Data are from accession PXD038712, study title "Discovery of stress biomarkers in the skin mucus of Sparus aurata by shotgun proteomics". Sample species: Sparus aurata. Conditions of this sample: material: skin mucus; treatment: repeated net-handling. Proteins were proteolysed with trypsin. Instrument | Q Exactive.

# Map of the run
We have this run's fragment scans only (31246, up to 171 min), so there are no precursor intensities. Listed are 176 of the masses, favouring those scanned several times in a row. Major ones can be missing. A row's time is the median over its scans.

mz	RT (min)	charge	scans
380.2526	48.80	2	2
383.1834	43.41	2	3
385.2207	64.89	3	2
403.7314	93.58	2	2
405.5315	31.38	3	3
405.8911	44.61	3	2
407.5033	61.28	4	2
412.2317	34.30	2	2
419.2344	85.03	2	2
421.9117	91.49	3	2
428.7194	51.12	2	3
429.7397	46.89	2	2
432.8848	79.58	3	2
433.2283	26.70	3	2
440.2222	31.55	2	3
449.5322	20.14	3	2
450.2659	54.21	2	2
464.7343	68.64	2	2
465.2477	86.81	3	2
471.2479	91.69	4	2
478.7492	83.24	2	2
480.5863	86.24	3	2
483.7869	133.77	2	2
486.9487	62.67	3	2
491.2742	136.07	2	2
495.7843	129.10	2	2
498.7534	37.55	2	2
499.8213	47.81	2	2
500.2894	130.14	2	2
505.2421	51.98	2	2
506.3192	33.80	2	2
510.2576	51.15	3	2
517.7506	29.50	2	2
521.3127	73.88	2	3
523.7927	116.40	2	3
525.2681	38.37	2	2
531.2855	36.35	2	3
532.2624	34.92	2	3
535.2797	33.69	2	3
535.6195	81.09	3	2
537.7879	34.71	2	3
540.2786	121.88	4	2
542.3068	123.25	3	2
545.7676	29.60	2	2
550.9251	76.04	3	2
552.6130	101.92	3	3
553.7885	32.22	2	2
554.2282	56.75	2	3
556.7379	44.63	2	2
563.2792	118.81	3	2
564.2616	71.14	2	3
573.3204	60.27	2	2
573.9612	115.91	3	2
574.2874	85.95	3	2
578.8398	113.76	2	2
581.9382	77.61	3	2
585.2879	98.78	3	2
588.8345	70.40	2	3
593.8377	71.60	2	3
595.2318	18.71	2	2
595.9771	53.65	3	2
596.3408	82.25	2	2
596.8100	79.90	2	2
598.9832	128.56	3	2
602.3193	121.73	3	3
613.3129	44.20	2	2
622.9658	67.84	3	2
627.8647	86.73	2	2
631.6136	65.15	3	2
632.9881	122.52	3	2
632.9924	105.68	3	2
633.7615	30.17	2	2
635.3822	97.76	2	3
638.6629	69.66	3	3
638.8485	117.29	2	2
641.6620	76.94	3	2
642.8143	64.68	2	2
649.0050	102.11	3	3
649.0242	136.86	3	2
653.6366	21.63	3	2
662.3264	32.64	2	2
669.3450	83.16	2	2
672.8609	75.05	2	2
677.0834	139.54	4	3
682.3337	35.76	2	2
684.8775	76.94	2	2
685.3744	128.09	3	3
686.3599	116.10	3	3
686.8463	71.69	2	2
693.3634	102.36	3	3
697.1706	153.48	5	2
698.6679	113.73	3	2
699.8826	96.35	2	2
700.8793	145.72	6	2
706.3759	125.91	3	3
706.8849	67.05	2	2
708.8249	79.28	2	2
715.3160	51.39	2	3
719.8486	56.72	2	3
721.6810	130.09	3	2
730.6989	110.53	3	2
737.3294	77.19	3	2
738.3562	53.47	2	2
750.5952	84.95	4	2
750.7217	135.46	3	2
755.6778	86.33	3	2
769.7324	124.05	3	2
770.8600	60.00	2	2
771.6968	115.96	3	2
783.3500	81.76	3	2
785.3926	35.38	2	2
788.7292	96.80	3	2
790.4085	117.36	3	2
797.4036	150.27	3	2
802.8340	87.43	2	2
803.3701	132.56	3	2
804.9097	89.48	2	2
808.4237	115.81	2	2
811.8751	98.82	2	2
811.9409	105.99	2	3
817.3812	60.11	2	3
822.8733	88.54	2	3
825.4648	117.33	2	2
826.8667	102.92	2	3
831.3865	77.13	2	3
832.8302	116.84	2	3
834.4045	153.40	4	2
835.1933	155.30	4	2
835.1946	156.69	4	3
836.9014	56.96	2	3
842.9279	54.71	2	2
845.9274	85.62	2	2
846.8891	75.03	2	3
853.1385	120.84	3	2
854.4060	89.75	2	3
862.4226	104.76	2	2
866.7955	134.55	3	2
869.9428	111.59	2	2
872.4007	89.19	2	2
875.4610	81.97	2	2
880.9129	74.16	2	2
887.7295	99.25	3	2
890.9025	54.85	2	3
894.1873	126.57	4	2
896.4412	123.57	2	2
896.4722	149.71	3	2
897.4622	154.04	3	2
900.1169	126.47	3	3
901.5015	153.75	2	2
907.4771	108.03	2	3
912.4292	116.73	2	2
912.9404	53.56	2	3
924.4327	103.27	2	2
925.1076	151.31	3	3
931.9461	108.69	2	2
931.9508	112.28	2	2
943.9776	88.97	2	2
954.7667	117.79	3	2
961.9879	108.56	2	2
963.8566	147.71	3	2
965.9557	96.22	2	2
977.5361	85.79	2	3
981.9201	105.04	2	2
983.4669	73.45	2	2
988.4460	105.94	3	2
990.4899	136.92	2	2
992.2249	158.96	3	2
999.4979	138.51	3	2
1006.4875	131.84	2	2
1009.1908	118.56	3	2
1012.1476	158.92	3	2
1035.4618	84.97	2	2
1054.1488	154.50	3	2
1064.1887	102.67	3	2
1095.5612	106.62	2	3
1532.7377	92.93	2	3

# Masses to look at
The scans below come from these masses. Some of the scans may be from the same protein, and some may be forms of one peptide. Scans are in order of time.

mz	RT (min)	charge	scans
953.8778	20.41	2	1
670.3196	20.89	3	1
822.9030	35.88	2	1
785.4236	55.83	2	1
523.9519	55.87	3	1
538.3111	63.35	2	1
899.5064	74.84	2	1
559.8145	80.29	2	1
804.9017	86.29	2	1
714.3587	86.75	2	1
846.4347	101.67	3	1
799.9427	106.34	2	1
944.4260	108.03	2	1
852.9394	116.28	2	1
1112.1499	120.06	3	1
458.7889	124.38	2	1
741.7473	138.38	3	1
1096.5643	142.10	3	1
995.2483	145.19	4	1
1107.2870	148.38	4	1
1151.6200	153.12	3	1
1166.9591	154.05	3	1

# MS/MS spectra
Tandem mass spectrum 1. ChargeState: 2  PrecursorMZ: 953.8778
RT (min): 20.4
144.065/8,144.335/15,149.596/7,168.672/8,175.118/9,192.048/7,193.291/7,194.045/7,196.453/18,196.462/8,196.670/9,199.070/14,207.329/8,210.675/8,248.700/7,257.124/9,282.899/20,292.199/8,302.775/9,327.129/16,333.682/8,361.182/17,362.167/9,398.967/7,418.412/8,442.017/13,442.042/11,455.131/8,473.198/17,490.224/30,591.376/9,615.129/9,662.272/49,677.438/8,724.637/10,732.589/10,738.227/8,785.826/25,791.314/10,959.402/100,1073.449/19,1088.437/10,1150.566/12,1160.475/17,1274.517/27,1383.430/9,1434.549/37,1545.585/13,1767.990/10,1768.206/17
Interpreted peaks: 175.118 (y1), 199.070 (b2-H2O), 257.124 (internal-QQ), 327.129 (b3-H2O), 361.182 (y3), 473.198 (b4), 490.224 (y4), 662.272 (y6), 791.314 (y7), 959.402 (y9), 1073.449 (y10), 1160.475 (y11), 1274.517 (y12), 1434.549 (y13), 1545.585 (y14-NH3)
Potential peptides:
1) DTQQC[+57.0215]NSNPAEGDEGER (99%)

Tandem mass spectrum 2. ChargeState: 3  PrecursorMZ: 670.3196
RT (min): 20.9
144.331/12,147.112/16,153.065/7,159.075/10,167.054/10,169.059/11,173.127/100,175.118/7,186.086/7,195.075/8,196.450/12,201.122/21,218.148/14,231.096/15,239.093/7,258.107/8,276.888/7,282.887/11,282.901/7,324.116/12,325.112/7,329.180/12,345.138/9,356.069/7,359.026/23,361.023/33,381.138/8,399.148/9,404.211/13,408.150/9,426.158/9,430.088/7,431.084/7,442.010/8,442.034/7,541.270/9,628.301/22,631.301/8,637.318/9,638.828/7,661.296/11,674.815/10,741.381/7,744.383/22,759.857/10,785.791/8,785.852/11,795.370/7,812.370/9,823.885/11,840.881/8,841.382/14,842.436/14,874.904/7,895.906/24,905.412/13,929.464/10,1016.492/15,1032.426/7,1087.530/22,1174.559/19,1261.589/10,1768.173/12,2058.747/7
Interpreted peaks: 147.112 (y1), 159.075 (internal-SA), 173.127 (a2), 186.086 (internal-QG), 201.122 (b2), 218.148 (y2), 258.107 (internal-GEA), 329.180 (b3), 404.211 (y4), 541.270 (y5), 628.301 (y6), 631.301 (y13 2+), 674.815 (y14 2+), 741.381 (y7), 812.370 (y17 2+), 840.881 (y18 2+), 841.382 (y18 2+ M+1), 842.436 (y8), 895.906 (y19-H2O 2+), 929.464 (y9), 1016.492 (y10), 1087.530 (y11), 1174.559 (y12), 1261.589 (y13)
Potential peptides:
1) TVQGSSTSSSASSTLSHGEAK (99%)

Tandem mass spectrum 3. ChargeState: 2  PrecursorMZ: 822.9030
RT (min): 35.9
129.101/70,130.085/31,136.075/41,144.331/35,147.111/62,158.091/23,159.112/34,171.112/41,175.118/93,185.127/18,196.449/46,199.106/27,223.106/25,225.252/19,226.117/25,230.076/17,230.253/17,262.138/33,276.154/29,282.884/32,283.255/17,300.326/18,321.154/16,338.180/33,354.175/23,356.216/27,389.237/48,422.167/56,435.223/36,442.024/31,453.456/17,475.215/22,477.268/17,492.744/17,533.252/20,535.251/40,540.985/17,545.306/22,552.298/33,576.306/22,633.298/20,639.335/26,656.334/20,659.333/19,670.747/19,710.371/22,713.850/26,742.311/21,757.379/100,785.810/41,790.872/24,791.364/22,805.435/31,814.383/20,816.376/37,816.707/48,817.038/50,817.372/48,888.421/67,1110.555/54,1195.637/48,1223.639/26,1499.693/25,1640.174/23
Interpreted peaks: 129.101 (y1-H2O), 130.085 (y1-NH3), 147.111 (y1), 262.138 (y2), 354.175 (internal-PQQ), 422.167 (y3), 535.251 (y4), 656.334 (b6), 742.311 (internal-PQQIC[+57.0215]D), 757.379 (b7), 791.364 (y6), 814.383 (precursor-NH3 2+), 888.421 (y7), 1110.555 (b10), 1195.637 (a11), 1223.639 (b11)
Potential peptides:
1) AREEGLTPQQIC[+57.0215]DK (99%)

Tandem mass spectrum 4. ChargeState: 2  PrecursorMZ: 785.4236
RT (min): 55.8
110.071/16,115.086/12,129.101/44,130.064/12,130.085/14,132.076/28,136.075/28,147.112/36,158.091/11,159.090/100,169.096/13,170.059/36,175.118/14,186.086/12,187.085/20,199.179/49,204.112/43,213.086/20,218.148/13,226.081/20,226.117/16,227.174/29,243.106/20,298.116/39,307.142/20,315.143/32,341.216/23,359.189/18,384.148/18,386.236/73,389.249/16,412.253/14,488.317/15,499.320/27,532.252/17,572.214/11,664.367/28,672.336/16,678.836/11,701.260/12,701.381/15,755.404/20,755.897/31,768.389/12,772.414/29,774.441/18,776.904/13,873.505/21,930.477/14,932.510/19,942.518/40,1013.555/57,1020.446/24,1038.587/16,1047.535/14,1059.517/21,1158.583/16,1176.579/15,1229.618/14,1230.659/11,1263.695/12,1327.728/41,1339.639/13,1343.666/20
Interpreted peaks: 129.101 (y1-H2O), 130.085 (y1-NH3), 147.112 (y1), 199.179 (a2), 227.174 (b2), 307.142 (y2), 341.216 (b3), 412.253 (b4), 532.252 (y4), 672.336 (y11 2+), 776.904 (precursor-NH3 2+), 930.477 (y7), 1038.587 (b9), 1059.517 (y8), 1158.583 (y9), 1229.618 (y10), 1263.695 (b11), 1343.666 (y11)
Potential peptides:
1) LINAVELREPQC[+57.0215]K (99%)

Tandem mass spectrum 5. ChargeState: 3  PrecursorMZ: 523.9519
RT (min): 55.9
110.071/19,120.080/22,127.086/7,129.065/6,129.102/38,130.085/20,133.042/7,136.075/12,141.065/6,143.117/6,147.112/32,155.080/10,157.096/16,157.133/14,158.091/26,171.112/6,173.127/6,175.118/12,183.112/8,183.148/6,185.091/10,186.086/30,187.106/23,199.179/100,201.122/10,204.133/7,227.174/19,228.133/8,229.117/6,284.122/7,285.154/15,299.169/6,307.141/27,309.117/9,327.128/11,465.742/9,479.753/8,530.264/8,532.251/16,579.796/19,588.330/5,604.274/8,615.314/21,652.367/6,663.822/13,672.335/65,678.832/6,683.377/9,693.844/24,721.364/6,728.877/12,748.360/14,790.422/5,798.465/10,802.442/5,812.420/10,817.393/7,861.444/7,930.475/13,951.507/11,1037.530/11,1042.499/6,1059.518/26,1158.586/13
The same neutral mass as scan 4, at another charge and at about the same time. Shared peaks include scan 4's b2, y1, y2, y4, y7, y8, y9 and y11 2+.
Interpreted peaks: 129.102 (y1-H2O), 130.085 (y1-NH3), 133.042 (imm. C(cam)), 143.117 (internal-AV-CO), 147.112 (y1), 158.091 (internal-NA-CO), 171.112 (internal-AV), 186.086 (internal-NA), 199.179 (a2), 201.122 (internal-VE-CO), 227.174 (b2), 228.133 (internal-IN), 229.117 (internal-VE), 285.154 (internal-NAV), 299.169 (internal-INA), 307.141 (y2), 465.742 (y7 2+), 530.264 (y8 2+), 532.251 (y4), 579.796 (y9 2+), 615.314 (y10 2+), 663.822 (y11-NH3 2+), 672.335 (y11 2+), 728.877 (y12 2+), 817.393 (y6), 930.475 (y7), 1042.499 (y8-NH3), 1059.518 (y8), 1158.586 (y9)
Potential peptides:
1) LINAVELREPQC[+57.0215]K (99%)

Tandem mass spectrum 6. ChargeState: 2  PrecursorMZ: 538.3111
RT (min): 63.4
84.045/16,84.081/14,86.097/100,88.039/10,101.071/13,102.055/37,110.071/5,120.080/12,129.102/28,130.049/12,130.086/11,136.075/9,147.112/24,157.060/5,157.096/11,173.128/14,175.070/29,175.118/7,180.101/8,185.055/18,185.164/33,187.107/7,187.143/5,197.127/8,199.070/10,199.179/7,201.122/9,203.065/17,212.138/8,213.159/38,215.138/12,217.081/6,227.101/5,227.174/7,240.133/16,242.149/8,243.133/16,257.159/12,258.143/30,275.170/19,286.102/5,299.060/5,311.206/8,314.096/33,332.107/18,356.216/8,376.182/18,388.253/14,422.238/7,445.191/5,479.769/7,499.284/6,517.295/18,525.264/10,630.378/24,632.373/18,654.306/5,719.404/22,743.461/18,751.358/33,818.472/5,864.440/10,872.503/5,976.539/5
Interpreted peaks: 84.045 (imm. Q-NH3), 84.081 (imm. K-NH3), 86.097 (imm. L/I), 101.071 (imm. Q), 120.080 (imm. F), 129.102 (a2), 130.086 (y1-NH3), 147.112 (y1), 157.096 (b2), 240.133 (b3-H2O), 257.159 (y2-H2O), 258.143 (b3), 275.170 (y2), 422.238 (y3), 479.769 (y9-H2O 2+), 632.373 (y5), 719.404 (y6), 818.472 (y7), 976.539 (y9)
Potential peptides:
1) VGTVSPLFQK (99%)

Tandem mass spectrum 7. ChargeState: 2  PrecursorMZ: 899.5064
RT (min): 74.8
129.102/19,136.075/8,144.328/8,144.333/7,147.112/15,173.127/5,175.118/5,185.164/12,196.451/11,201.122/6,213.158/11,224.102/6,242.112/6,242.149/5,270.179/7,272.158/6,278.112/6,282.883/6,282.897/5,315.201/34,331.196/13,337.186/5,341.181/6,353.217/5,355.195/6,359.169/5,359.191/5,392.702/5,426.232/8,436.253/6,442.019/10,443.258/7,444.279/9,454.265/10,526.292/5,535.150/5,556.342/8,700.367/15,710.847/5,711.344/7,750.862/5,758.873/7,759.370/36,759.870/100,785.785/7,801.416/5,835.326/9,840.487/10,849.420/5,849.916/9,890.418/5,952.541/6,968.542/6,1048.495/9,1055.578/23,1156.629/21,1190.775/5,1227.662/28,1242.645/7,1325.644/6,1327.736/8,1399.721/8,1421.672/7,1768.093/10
Interpreted peaks: 129.102 (y1-H2O), 147.112 (y1), 185.164 (a2), 201.122 (y2-NH3), 213.158 (b2), 270.179 (b3), 272.158 (internal-LGT), 315.201 (y3), 353.217 (b4-H2O), 359.191 (internal-GTTV), 426.232 (y4-NH3), 443.258 (y4), 454.265 (b5-H2O), 556.342 (y5), 840.487 (y9), 968.542 (y10), 1055.578 (y11), 1156.629 (y12), 1227.662 (y13), 1242.645 (b14)
Potential peptides:
1) VLGTTVATSQGAGVLQPAK (99%)

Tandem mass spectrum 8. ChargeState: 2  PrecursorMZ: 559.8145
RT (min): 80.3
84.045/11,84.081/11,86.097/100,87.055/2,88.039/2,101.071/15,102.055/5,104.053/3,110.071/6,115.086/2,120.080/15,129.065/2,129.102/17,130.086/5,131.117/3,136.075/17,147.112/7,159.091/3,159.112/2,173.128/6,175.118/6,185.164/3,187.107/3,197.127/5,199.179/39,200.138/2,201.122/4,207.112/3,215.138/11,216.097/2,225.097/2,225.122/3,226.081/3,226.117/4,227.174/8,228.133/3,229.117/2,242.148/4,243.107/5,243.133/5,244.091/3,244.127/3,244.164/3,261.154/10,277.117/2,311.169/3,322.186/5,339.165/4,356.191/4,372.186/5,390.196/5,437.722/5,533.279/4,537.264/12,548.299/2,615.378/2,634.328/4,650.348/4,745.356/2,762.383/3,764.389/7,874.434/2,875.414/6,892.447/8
Interpreted peaks: 84.045 (imm. E-H2O), 84.081 (imm. K-NH3), 86.097 (imm. L/I), 87.055 (imm. N), 101.071 (imm. Q), 102.055 (imm. E), 120.080 (imm. F), 129.102 (y1-H2O), 130.086 (y1-NH3), 147.112 (y1), 199.179 (a2), 200.138 (internal-NI-CO), 216.097 (internal-EN-CO), 226.081 (internal-EN-H2O), 227.174 (b2), 228.133 (internal-NI), 242.148 (internal-IQ), 243.107 (internal-QN), 244.091 (internal-EN), 244.127 (y2-NH3), 261.154 (y2), 277.117 (internal-FE), 356.191 (internal-IQN), 372.186 (y3-H2O), 390.196 (y3), 437.722 (y7-H2O 2+), 537.264 (y4), 650.348 (y5), 764.389 (y6), 874.434 (y7-H2O), 875.414 (y7-NH3), 892.447 (y7)
Potential peptides:
1) LIQNIFENK (99%)

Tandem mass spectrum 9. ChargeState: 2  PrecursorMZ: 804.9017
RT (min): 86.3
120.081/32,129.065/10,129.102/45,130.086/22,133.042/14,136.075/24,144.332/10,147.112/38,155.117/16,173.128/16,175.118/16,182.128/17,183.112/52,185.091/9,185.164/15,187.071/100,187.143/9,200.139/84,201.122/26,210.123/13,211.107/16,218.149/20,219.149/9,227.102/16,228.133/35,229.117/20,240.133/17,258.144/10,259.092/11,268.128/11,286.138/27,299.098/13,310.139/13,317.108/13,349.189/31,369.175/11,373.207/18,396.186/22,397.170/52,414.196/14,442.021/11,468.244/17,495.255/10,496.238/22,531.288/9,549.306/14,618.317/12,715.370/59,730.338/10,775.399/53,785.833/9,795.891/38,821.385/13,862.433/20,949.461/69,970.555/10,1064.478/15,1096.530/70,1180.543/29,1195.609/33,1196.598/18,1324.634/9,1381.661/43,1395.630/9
Interpreted peaks: 120.081 (imm. F), 129.102 (y1-H2O), 130.086 (y1-NH3), 147.112 (y1), 185.091 (internal-SP), 187.071 (internal-GE), 200.139 (a2), 201.122 (y2-NH3), 210.123 (b2-H2O), 211.107 (b2-NH3), 218.149 (y2), 227.102 (internal-PE), 228.133 (b2), 229.117 (internal-EV), 268.128 (b3-NH3), 286.138 (internal-VGE), 349.189 (y3), 396.186 (b4-H2O), 397.170 (b4-NH3), 414.196 (b4), 495.255 (b5-H2O), 496.238 (b5-NH3), 549.306 (y5), 730.338 (b7-NH3), 775.399 (y7), 795.891 (precursor-H2O 2+), 862.433 (y8), 949.461 (y9), 1096.530 (y10), 1195.609 (y11), 1324.634 (y12), 1381.661 (y13)
Potential peptides:
1) QVGEVFSSPETVMAK (99%)

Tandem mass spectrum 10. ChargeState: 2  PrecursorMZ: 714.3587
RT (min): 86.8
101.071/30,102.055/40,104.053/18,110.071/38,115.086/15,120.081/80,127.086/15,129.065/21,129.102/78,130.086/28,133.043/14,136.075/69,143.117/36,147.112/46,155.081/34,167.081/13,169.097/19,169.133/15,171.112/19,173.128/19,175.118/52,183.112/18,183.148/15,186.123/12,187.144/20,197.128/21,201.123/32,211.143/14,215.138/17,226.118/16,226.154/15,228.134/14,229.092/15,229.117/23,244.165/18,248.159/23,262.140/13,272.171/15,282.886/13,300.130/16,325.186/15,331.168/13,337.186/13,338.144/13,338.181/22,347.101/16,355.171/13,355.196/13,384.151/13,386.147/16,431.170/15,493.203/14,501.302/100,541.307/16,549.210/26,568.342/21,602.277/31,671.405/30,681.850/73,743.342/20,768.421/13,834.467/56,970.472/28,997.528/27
Interpreted peaks: 101.071 (a2), 104.053 (imm. M), 129.065 (b2), 129.102 (y1-H2O), 130.086 (y1-NH3), 136.075 (imm. Y), 147.112 (y1), 229.092 (internal-GGN), 248.159 (y2), 300.130 (b4), 325.186 (internal-GLPG), 355.196 (internal-PGVT), 384.151 (internal-YYG), 431.170 (b5), 501.302 (y5), 671.405 (y7), 834.467 (y8), 997.528 (y9)
Potential peptides:
1) AGGNMYYGLPGVTK (90%)

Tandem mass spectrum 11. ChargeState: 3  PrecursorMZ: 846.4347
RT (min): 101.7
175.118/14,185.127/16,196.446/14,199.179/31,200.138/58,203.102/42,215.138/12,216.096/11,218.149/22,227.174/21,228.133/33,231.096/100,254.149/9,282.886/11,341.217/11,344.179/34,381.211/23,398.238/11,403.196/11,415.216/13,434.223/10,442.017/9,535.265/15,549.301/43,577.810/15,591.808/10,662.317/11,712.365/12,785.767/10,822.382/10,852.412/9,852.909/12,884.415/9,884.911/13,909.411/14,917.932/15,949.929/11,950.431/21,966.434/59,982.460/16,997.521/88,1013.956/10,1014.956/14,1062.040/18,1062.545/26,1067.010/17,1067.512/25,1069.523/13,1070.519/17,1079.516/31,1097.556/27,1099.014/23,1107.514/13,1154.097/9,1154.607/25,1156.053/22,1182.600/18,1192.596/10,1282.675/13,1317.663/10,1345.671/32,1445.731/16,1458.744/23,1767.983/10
Interpreted peaks: 199.179 (a2), 200.138 (y2-H2O), 218.149 (y2), 227.174 (b2), 434.223 (y4), 535.265 (b9 2+), 591.808 (b10 2+), 822.382 (y8), 909.411 (y9), 966.434 (y10), 1069.523 (b9), 1070.519 (b9 M+1), 1079.516 (y11), 1154.607 (a10), 1156.053 (y21 2+), 1182.600 (b10), 1192.596 (y12), 1345.671 (b11), 1458.744 (b12)
Potential peptides:
1) LLVNEDDRNIYIIGSSSDVSEAK (90%)

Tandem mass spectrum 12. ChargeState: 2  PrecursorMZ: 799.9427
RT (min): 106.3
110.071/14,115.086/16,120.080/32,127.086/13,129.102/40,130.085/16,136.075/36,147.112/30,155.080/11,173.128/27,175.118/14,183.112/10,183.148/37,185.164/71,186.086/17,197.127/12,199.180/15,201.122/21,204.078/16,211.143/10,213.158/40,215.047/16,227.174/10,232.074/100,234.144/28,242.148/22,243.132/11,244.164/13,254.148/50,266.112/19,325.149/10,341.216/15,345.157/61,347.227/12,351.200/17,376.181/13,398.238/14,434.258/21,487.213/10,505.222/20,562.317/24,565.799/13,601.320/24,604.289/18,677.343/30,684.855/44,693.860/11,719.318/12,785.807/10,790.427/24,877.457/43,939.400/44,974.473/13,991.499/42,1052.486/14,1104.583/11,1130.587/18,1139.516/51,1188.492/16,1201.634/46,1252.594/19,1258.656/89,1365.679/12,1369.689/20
Interpreted peaks: 127.086 (internal-GP-CO), 129.102 (y1-H2O), 130.085 (y1-NH3), 147.112 (y1), 155.080 (internal-GP), 173.128 (internal-SL-CO), 183.112 (internal-SL-H2O), 183.148 (internal-PL-CO), 185.164 (a2), 186.086 (internal-QG), 201.122 (internal-SL), 211.143 (internal-PL), 213.158 (b2), 234.144 (y2), 242.148 (internal-LQ), 341.216 (b3), 347.227 (y3), 398.238 (b4), 434.258 (y4), 562.317 (y5), 601.320 (y11 2+), 677.343 (y6), 684.855 (y13-H2O 2+), 693.860 (y13 2+), 790.427 (y7), 877.457 (y8), 974.473 (y9-NH3), 991.499 (y9), 1104.583 (y10), 1201.634 (y11), 1258.656 (y12), 1369.689 (y13-NH3)
Potential peptides:
1) VLQGPLNSLDQSLSK (99%)
Looks chimeric with: AC[+57.0215]LISLGYDVENDK/2 at m/z 798.88, with 232.074 (b2), 345.157 (b3), 376.181 (y3), 505.222 (y4), 604.289 (y5), 719.318 (y6), 939.400 (y8), 1052.486 (y9), 1139.516 (y10), 1252.594 (y11), 1365.679 (y12)

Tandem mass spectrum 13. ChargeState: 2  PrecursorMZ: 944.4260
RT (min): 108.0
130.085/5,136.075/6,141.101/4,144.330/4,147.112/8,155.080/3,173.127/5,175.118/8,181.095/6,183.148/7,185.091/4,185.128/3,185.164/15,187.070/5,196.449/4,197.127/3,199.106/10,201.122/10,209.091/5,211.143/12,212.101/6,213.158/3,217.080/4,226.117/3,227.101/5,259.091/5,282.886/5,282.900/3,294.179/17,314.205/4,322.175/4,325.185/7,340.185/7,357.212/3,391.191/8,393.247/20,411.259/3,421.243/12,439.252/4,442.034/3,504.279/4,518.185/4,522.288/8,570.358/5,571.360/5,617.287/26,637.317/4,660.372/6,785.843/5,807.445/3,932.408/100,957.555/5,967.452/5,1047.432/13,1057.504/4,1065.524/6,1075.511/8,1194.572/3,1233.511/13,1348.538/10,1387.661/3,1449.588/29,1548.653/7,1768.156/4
Interpreted peaks: 173.127 (internal-VT-CO), 175.118 (y1), 183.148 (internal-PL-CO), 185.091 (internal-PS), 185.164 (internal-LV-CO), 199.106 (a2), 201.122 (internal-VT), 209.091 (b2-H2O), 211.143 (internal-PL), 213.158 (internal-LV), 217.080 (internal-TD), 227.101 (b2), 314.205 (internal-LVT), 322.175 (b3-H2O), 340.185 (b3), 391.191 (y3), 411.259 (a4), 421.243 (b4-H2O), 439.252 (b4), 518.185 (internal-TDWD), 522.288 (b5-H2O), 617.287 (y5), 637.317 (b6-H2O), 932.408 (y8), 1047.432 (y9), 1233.511 (y10), 1348.538 (y11), 1449.588 (y12), 1548.653 (y13)
Potential peptides:
1) EPLVTDWDPSMPESER (99%)

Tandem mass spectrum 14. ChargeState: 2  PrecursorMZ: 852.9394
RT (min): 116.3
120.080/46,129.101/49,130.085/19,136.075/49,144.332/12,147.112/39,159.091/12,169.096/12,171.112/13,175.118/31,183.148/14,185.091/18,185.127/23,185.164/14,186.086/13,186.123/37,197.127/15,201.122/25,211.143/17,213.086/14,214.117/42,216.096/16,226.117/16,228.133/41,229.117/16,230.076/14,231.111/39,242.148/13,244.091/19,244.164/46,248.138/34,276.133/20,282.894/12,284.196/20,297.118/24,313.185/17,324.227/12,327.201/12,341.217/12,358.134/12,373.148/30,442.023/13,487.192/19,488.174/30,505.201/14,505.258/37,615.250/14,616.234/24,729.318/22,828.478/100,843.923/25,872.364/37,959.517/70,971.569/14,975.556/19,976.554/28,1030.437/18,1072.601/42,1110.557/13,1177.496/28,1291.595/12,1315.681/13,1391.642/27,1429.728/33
Interpreted peaks: 120.080 (imm. F), 129.101 (y1-H2O), 130.085 (y1-NH3), 147.112 (y1), 183.148 (internal-PL-CO), 185.091 (internal-SP), 201.122 (internal-IS), 211.143 (internal-PL), 216.096 (internal-DQ-CO), 230.076 (internal-ND), 242.148 (internal-QL), 244.091 (internal-DQ), 244.164 (y2), 248.138 (a2), 276.133 (b2), 313.185 (y3-H2O), 324.227 (internal-PLI), 358.134 (internal-NDQ), 373.148 (b3-NH3), 487.192 (b4-H2O), 488.174 (b4-NH3), 505.201 (b4), 505.258 (y5), 615.250 (b5-H2O), 616.234 (b5-NH3), 729.318 (b6-NH3), 828.478 (y8), 843.923 (precursor-H2O 2+), 959.517 (y9), 1072.601 (y10), 1315.681 (y12), 1429.728 (y13)
Potential peptides:
1) QFNDQLMPLISSSPK (90%)

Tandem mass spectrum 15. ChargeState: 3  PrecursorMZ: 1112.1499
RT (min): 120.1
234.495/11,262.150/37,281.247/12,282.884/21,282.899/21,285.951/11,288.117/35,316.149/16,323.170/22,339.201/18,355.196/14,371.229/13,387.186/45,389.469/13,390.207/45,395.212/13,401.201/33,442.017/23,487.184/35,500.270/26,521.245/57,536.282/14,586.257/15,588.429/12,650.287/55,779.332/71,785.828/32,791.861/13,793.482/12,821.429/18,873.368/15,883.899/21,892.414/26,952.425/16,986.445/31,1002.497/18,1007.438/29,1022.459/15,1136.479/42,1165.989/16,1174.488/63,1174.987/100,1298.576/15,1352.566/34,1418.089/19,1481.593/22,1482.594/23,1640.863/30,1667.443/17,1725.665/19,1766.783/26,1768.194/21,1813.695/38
Interpreted peaks: 262.150 (y2), 288.117 (internal-TDA), 316.149 (b3), 323.170 (internal-PPGA), 387.186 (b4), 390.207 (y3), 401.201 (internal-TDAL), 487.184 (internal-PEME), 500.270 (b5), 521.245 (y4), 650.287 (y5), 779.332 (y6), 892.414 (y7), 986.445 (b9), 1007.438 (y8), 1136.479 (y9), 1174.488 (y22 2+), 1174.987 (y22 2+ M+1), 1352.566 (y11), 1481.593 (y12), 1482.594 (y12 M+1), 1725.665 (y14)
Potential peptides:
1) VTDALPEMEPPGAAAASDEESEEDIEEMQSR via the M+1 peak (99%)

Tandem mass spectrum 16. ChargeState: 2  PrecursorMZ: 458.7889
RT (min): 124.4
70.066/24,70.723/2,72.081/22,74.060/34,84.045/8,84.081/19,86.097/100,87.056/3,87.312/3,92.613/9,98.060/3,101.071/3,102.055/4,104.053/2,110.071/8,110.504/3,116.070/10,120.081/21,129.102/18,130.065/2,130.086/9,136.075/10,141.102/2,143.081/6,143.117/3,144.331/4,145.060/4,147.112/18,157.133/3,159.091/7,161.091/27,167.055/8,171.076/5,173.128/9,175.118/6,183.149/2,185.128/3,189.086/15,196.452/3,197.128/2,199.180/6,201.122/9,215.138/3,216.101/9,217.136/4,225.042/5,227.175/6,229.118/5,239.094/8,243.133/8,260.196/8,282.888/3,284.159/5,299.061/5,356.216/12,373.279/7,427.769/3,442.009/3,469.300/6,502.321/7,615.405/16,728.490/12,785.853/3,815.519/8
Interpreted peaks: 74.060 (a1), 84.045 (imm. E-H2O), 84.081 (imm. K-NH3), 86.097 (imm. L/I), 102.055 (imm. E), 129.102 (y1-H2O), 130.086 (y1-NH3), 147.112 (y1), 161.091 (a2), 171.076 (b2-H2O), 173.128 (internal-SL-CO), 189.086 (b2), 199.180 (internal-LL-CO), 201.122 (internal-SL), 215.138 (internal-LE-CO), 227.175 (internal-LL), 243.133 (internal-LE), 260.196 (y2), 284.159 (b3-H2O), 356.216 (internal-LLE), 373.279 (y3), 469.300 (internal-LLEL), 502.321 (y4), 615.405 (y5), 728.490 (y6), 815.519 (y7)
Potential peptides:
1) TSLLELLK (99%)

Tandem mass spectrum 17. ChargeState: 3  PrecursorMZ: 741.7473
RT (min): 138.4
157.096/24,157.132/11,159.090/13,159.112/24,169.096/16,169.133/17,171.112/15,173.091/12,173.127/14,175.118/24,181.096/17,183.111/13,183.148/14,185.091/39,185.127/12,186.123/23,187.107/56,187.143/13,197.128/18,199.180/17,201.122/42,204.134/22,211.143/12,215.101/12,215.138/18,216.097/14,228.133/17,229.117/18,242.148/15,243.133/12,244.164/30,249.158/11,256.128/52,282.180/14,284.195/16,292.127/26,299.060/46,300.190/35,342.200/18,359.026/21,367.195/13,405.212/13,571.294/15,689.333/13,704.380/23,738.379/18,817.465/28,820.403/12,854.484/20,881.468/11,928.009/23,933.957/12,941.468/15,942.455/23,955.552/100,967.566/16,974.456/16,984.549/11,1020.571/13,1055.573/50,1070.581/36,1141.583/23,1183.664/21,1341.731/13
Interpreted peaks: 157.096 (a2), 185.091 (b2), 186.123 (y2-H2O), 187.107 (y2-NH3), 204.134 (y2), 228.133 (a3), 256.128 (b3), 282.180 (internal-PAL), 342.200 (internal-LDI), 367.195 (y3), 928.009 (y17 2+), 984.549 (y18 2+), 1055.573 (y9), 1183.664 (y10), 1341.731 (y12)
Potential peptides:
1) SPALTALDITGKPLYTLTYGK (90%)

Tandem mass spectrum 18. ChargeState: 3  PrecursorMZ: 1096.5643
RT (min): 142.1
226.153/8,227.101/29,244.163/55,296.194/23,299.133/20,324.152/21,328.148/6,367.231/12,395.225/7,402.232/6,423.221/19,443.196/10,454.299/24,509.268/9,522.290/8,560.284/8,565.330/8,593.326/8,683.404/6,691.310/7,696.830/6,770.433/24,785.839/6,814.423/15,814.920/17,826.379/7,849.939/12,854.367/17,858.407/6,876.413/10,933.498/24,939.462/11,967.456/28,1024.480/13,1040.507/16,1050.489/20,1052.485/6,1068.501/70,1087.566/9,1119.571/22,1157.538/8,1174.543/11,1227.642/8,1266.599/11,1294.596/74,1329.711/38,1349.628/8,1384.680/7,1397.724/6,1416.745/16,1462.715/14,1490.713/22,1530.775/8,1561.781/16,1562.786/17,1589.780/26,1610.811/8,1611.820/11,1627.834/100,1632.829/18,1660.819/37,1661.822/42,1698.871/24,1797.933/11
Interpreted peaks: 226.153 (y2-H2O), 227.101 (internal-PE), 244.163 (y2), 296.194 (internal-PVV), 299.133 (internal-PNS), 324.152 (internal-PEP), 328.148 (internal-TPE), 367.231 (internal-PVVA), 423.221 (internal-PEPV), 443.196 (b4), 454.299 (y4), 509.268 (internal-PNSPI), 522.290 (internal-PEPVV), 560.284 (internal-PIWY), 565.330 (y5-NH3), 593.326 (internal-PEPVVA), 683.404 (y6), 691.310 (b6), 770.433 (y7), 814.423 (y14 2+), 814.920 (y14 2+ M+1), 826.379 (a7), 849.939 (y15 2+), 854.367 (b7), 933.498 (y8), 939.462 (a8), 967.456 (b8), 1040.507 (a9), 1050.489 (b9-H2O), 1068.501 (b9), 1119.571 (y9), 1266.599 (a11), 1294.596 (b11), 1329.711 (y11), 1416.745 (y12), 1462.715 (a13), 1490.713 (b13), 1530.775 (y13), 1561.781 (a14), 1562.786 (a14 M+1), 1589.780 (b14), 1610.811 (y14-NH3), 1611.820 (y14-NH3 M+1), 1627.834 (y14), 1632.829 (a15), 1660.819 (b15), 1661.822 (b15 M+1), 1698.871 (y15), 1797.933 (y16)
Potential peptides:
1) GRNDTFYLTPEPVVAPNSPIWYSTQPIPK (99%)

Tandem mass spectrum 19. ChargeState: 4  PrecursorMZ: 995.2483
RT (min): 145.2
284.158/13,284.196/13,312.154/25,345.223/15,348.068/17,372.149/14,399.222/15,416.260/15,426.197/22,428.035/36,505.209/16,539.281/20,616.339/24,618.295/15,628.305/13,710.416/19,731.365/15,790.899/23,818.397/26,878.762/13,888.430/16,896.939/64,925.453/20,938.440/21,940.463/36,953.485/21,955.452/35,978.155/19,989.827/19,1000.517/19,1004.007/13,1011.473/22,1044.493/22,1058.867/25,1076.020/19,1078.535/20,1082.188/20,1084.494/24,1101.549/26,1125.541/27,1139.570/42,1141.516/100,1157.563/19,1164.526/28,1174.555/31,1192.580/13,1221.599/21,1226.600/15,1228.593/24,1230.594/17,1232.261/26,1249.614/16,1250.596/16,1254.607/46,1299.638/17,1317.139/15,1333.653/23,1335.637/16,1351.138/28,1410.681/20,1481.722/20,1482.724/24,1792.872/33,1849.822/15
Interpreted peaks: 284.196 (b3), 312.154 (internal-PDV), 345.223 (y3), 372.149 (internal-NQE), 399.222 (b4), 426.197 (internal-PDVN), 539.281 (internal-PDVNL), 616.339 (y6), 731.365 (y7), 790.899 (y15 2+), 818.397 (y8), 888.430 (y17-NH3 2+), 896.939 (y17 2+), 953.485 (y18 2+), 955.452 (y9), 1004.007 (y19 2+), 1084.494 (y10), 1141.516 (y11), 1254.607 (y12), 1317.139 (y24 2+), 1481.722 (b13), 1482.724 (b13 M+1), 1792.872 (y17)
Potential peptides:
1) GILDYNQEILGQHINDFTLPDVNLIGEHSDAAELGR via the M+1 peak (70%)
2) GILDYN[+0.9840]QEILGQHINDFTLPDVNLIGEHSDAAELGR (10%)
3) GILDYNQEILGQHIN[+0.9840]DFTLPDVNLIGEHSDAAELGR (5%)

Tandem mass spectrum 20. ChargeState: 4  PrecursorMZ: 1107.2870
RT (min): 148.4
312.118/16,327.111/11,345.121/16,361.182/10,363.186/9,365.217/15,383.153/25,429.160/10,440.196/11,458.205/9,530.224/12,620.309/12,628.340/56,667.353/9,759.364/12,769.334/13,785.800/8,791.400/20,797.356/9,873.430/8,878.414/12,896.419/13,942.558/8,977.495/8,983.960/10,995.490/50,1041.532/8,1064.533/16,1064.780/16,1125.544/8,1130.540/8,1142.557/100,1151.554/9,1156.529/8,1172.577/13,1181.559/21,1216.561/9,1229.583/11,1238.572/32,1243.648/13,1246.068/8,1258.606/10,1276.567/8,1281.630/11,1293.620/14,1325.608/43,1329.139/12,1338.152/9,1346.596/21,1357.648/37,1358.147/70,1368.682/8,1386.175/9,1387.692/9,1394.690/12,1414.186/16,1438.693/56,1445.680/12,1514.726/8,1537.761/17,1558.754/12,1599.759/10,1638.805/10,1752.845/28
Interpreted peaks: 312.118 (b3-NH3), 327.111 (internal-PC[+57.0215]S-H2O), 345.121 (internal-PC[+57.0215]S), 363.186 (y3), 440.196 (b8-NH3 2+), 458.205 (internal-PC[+57.0215]SL), 620.309 (b11 2+), 667.353 (internal-PFHSVV), 769.334 (y6), 797.356 (b7), 878.414 (b8-H2O), 896.419 (b8), 995.490 (b9), 1125.544 (b10-NH3), 1142.557 (b10), 1229.583 (y21 2+), 1293.620 (y22 2+), 1329.139 (y23 2+), 1346.596 (y11), 1357.648 (y24 2+), 1358.147 (y24 2+ M+1), 1414.186 (y25 2+), 1445.680 (y12), 1558.754 (y13), 1599.759 (b14), 1752.845 (y15)
Potential peptides:
1) DNVPFHSVVFPC[+57.0215]SLLGAQDNYTLVGHLVATEYLNYEDTK (90%)

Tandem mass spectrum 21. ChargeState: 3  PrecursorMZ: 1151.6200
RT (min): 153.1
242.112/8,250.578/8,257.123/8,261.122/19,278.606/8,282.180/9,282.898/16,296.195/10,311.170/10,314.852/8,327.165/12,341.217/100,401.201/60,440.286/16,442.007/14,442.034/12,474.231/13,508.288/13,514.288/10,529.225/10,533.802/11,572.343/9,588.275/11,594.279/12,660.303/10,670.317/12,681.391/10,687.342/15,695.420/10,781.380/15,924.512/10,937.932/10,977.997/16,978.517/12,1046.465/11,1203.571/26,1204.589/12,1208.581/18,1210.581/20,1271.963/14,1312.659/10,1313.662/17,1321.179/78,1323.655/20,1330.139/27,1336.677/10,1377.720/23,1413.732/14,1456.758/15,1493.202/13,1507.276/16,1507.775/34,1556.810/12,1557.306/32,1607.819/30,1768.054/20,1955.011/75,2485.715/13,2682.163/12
Interpreted peaks: 261.122 (internal-PY), 282.180 (internal-ALP), 311.170 (internal-NVP), 341.217 (b3), 440.286 (b4), 474.231 (internal-PYVN), 508.288 (y4), 588.275 (internal-PYVNN), 681.391 (b7-H2O), 687.342 (internal-PYVNNV), 781.380 (y7), 1210.581 (y11), 1312.659 (y24-NH3 2+), 1321.179 (y24 2+), 1377.720 (y25 2+), 1456.758 (y27 2+), 1507.276 (y28 2+), 1507.775 (y28 2+ M+1), 1556.810 (y29 2+), 1557.306 (y29 2+ M+1), 1607.819 (y15), 1955.011 (y18)
Potential peptides:
1) NLLVTSALPYVNNVPHLGNIIGC[+57.0215]VLSADVFSR (90%)

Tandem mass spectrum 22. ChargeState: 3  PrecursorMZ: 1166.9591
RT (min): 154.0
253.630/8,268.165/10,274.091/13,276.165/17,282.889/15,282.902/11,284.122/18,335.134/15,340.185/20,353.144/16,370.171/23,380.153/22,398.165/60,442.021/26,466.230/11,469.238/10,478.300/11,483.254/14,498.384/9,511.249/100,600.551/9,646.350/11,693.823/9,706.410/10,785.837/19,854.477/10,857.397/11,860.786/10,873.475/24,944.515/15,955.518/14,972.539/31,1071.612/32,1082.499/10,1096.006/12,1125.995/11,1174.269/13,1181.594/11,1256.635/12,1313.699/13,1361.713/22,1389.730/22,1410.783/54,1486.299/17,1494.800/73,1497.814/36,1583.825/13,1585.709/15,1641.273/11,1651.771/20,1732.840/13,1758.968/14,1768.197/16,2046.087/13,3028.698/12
Interpreted peaks: 268.165 (internal-PLG), 276.165 (y2), 284.122 (b3), 340.185 (internal-PEL), 370.171 (a4), 380.153 (b4-H2O), 398.165 (b4), 478.300 (internal-PLGPI), 483.254 (a5), 511.249 (b5), 646.350 (y5), 873.475 (y7), 955.518 (y8-NH3), 972.539 (y8), 1071.612 (y9), 1361.713 (b26-H2O 2+), 1389.730 (y25 2+), 1410.783 (y12), 1486.299 (y27-NH3 2+), 1494.800 (y27 2+), 1497.814 (y13)
Potential peptides:
1) [-17.0265]-QATNLPLGPIIDTHGETFLSPELVVNLLQETR (90%)

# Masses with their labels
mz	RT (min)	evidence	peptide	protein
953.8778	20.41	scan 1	DTQQC[+57.0215]NSNPAEGDEGER	MARS1
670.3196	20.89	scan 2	TVQGSSTSSSASSTLSHGEAK	dip2bb
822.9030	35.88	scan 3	AREEGLTPQQIC[+57.0215]DK	MARS1
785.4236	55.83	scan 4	LINAVELREPQC[+57.0215]K	MARS1
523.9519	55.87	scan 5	LINAVELREPQC[+57.0215]K	MARS1
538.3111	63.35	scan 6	VGTVSPLFQK	MARS1
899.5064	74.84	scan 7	VLGTTVATSQGAGVLQPAK	QRICH1
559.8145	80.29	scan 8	LIQNIFENK	EXOC5
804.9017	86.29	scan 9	QVGEVFSSPETVMAK	EXOC5
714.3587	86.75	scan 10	AGGNMYYGLPGVTK	dip2bb
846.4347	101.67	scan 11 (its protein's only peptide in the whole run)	LLVNEDDRNIYIIGSSSDVSEAK	si:busm1-163l24.3 (rests on one peptide)
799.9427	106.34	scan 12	VLQGPLNSLDQSLSK	MARS1
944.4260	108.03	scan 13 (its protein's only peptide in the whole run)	EPLVTDWDPSMPESER	HLA class II histocompatibility antigen, DRB1-4 beta chain-like (A0A671TU64) (rests on one peptide)
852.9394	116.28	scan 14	QFNDQLMPLISSSPK	EXOC5
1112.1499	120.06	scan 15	VTDALPEMEPPGAAAASDEESEEDIEEMQSR via the M+1 peak	CHMP3
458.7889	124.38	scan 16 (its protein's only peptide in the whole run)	TSLLELLK	BYSL (rests on one peptide)
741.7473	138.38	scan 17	SPALTALDITGKPLYTLTYGK	dip2bb
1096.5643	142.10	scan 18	GRNDTFYLTPEPVVAPNSPIWYSTQPIPK	QRICH1
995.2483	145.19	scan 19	GILDYNQEILGQHINDFTLPDVNLIGEHSDAAELGR via the M+1 peak (uncertain)	HOOK3
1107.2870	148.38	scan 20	DNVPFHSVVFPC[+57.0215]SLLGAQDNYTLVGHLVATEYLNYEDTK	MARS1
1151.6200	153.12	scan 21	NLLVTSALPYVNNVPHLGNIIGC[+57.0215]VLSADVFSR	MARS1
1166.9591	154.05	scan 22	[-17.0265]-QATNLPLGPIIDTHGETFLSPELVVNLLQETR	EXOC5

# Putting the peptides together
- Scans 1, 3, 4, 5, 6, 12, 20 and 21: 7 peptides of Methionine--tRNA ligase, cytoplasmic (MARS1, A0A671Y775). These scans cover residues 113-127, 212-228, 267-298, 324-337, 426-438, 557-595 and 800-809 of its 931 residues.
- Scans 2, 10 and 17: 3 peptides of Disco-interacting protein 2 homolog B-A-like (dip2bb, A0A671XUD7). These scans cover residues 185-205, 406-426 and 811-824 of its 1637 residues.
- Scans 7 and 18: 2 peptides of Glutamine rich 1 (QRICH1, A0A671WX88). These scans cover residues 200-218 and 700-728 of its 755 residues.
- Scans 8, 9, 14 and 22: 4 peptides of Exocyst complex component 5 (EXOC5, A0A671UQN4). These scans cover residues 260-283, 393-424 and 499-513 of its 710 residues.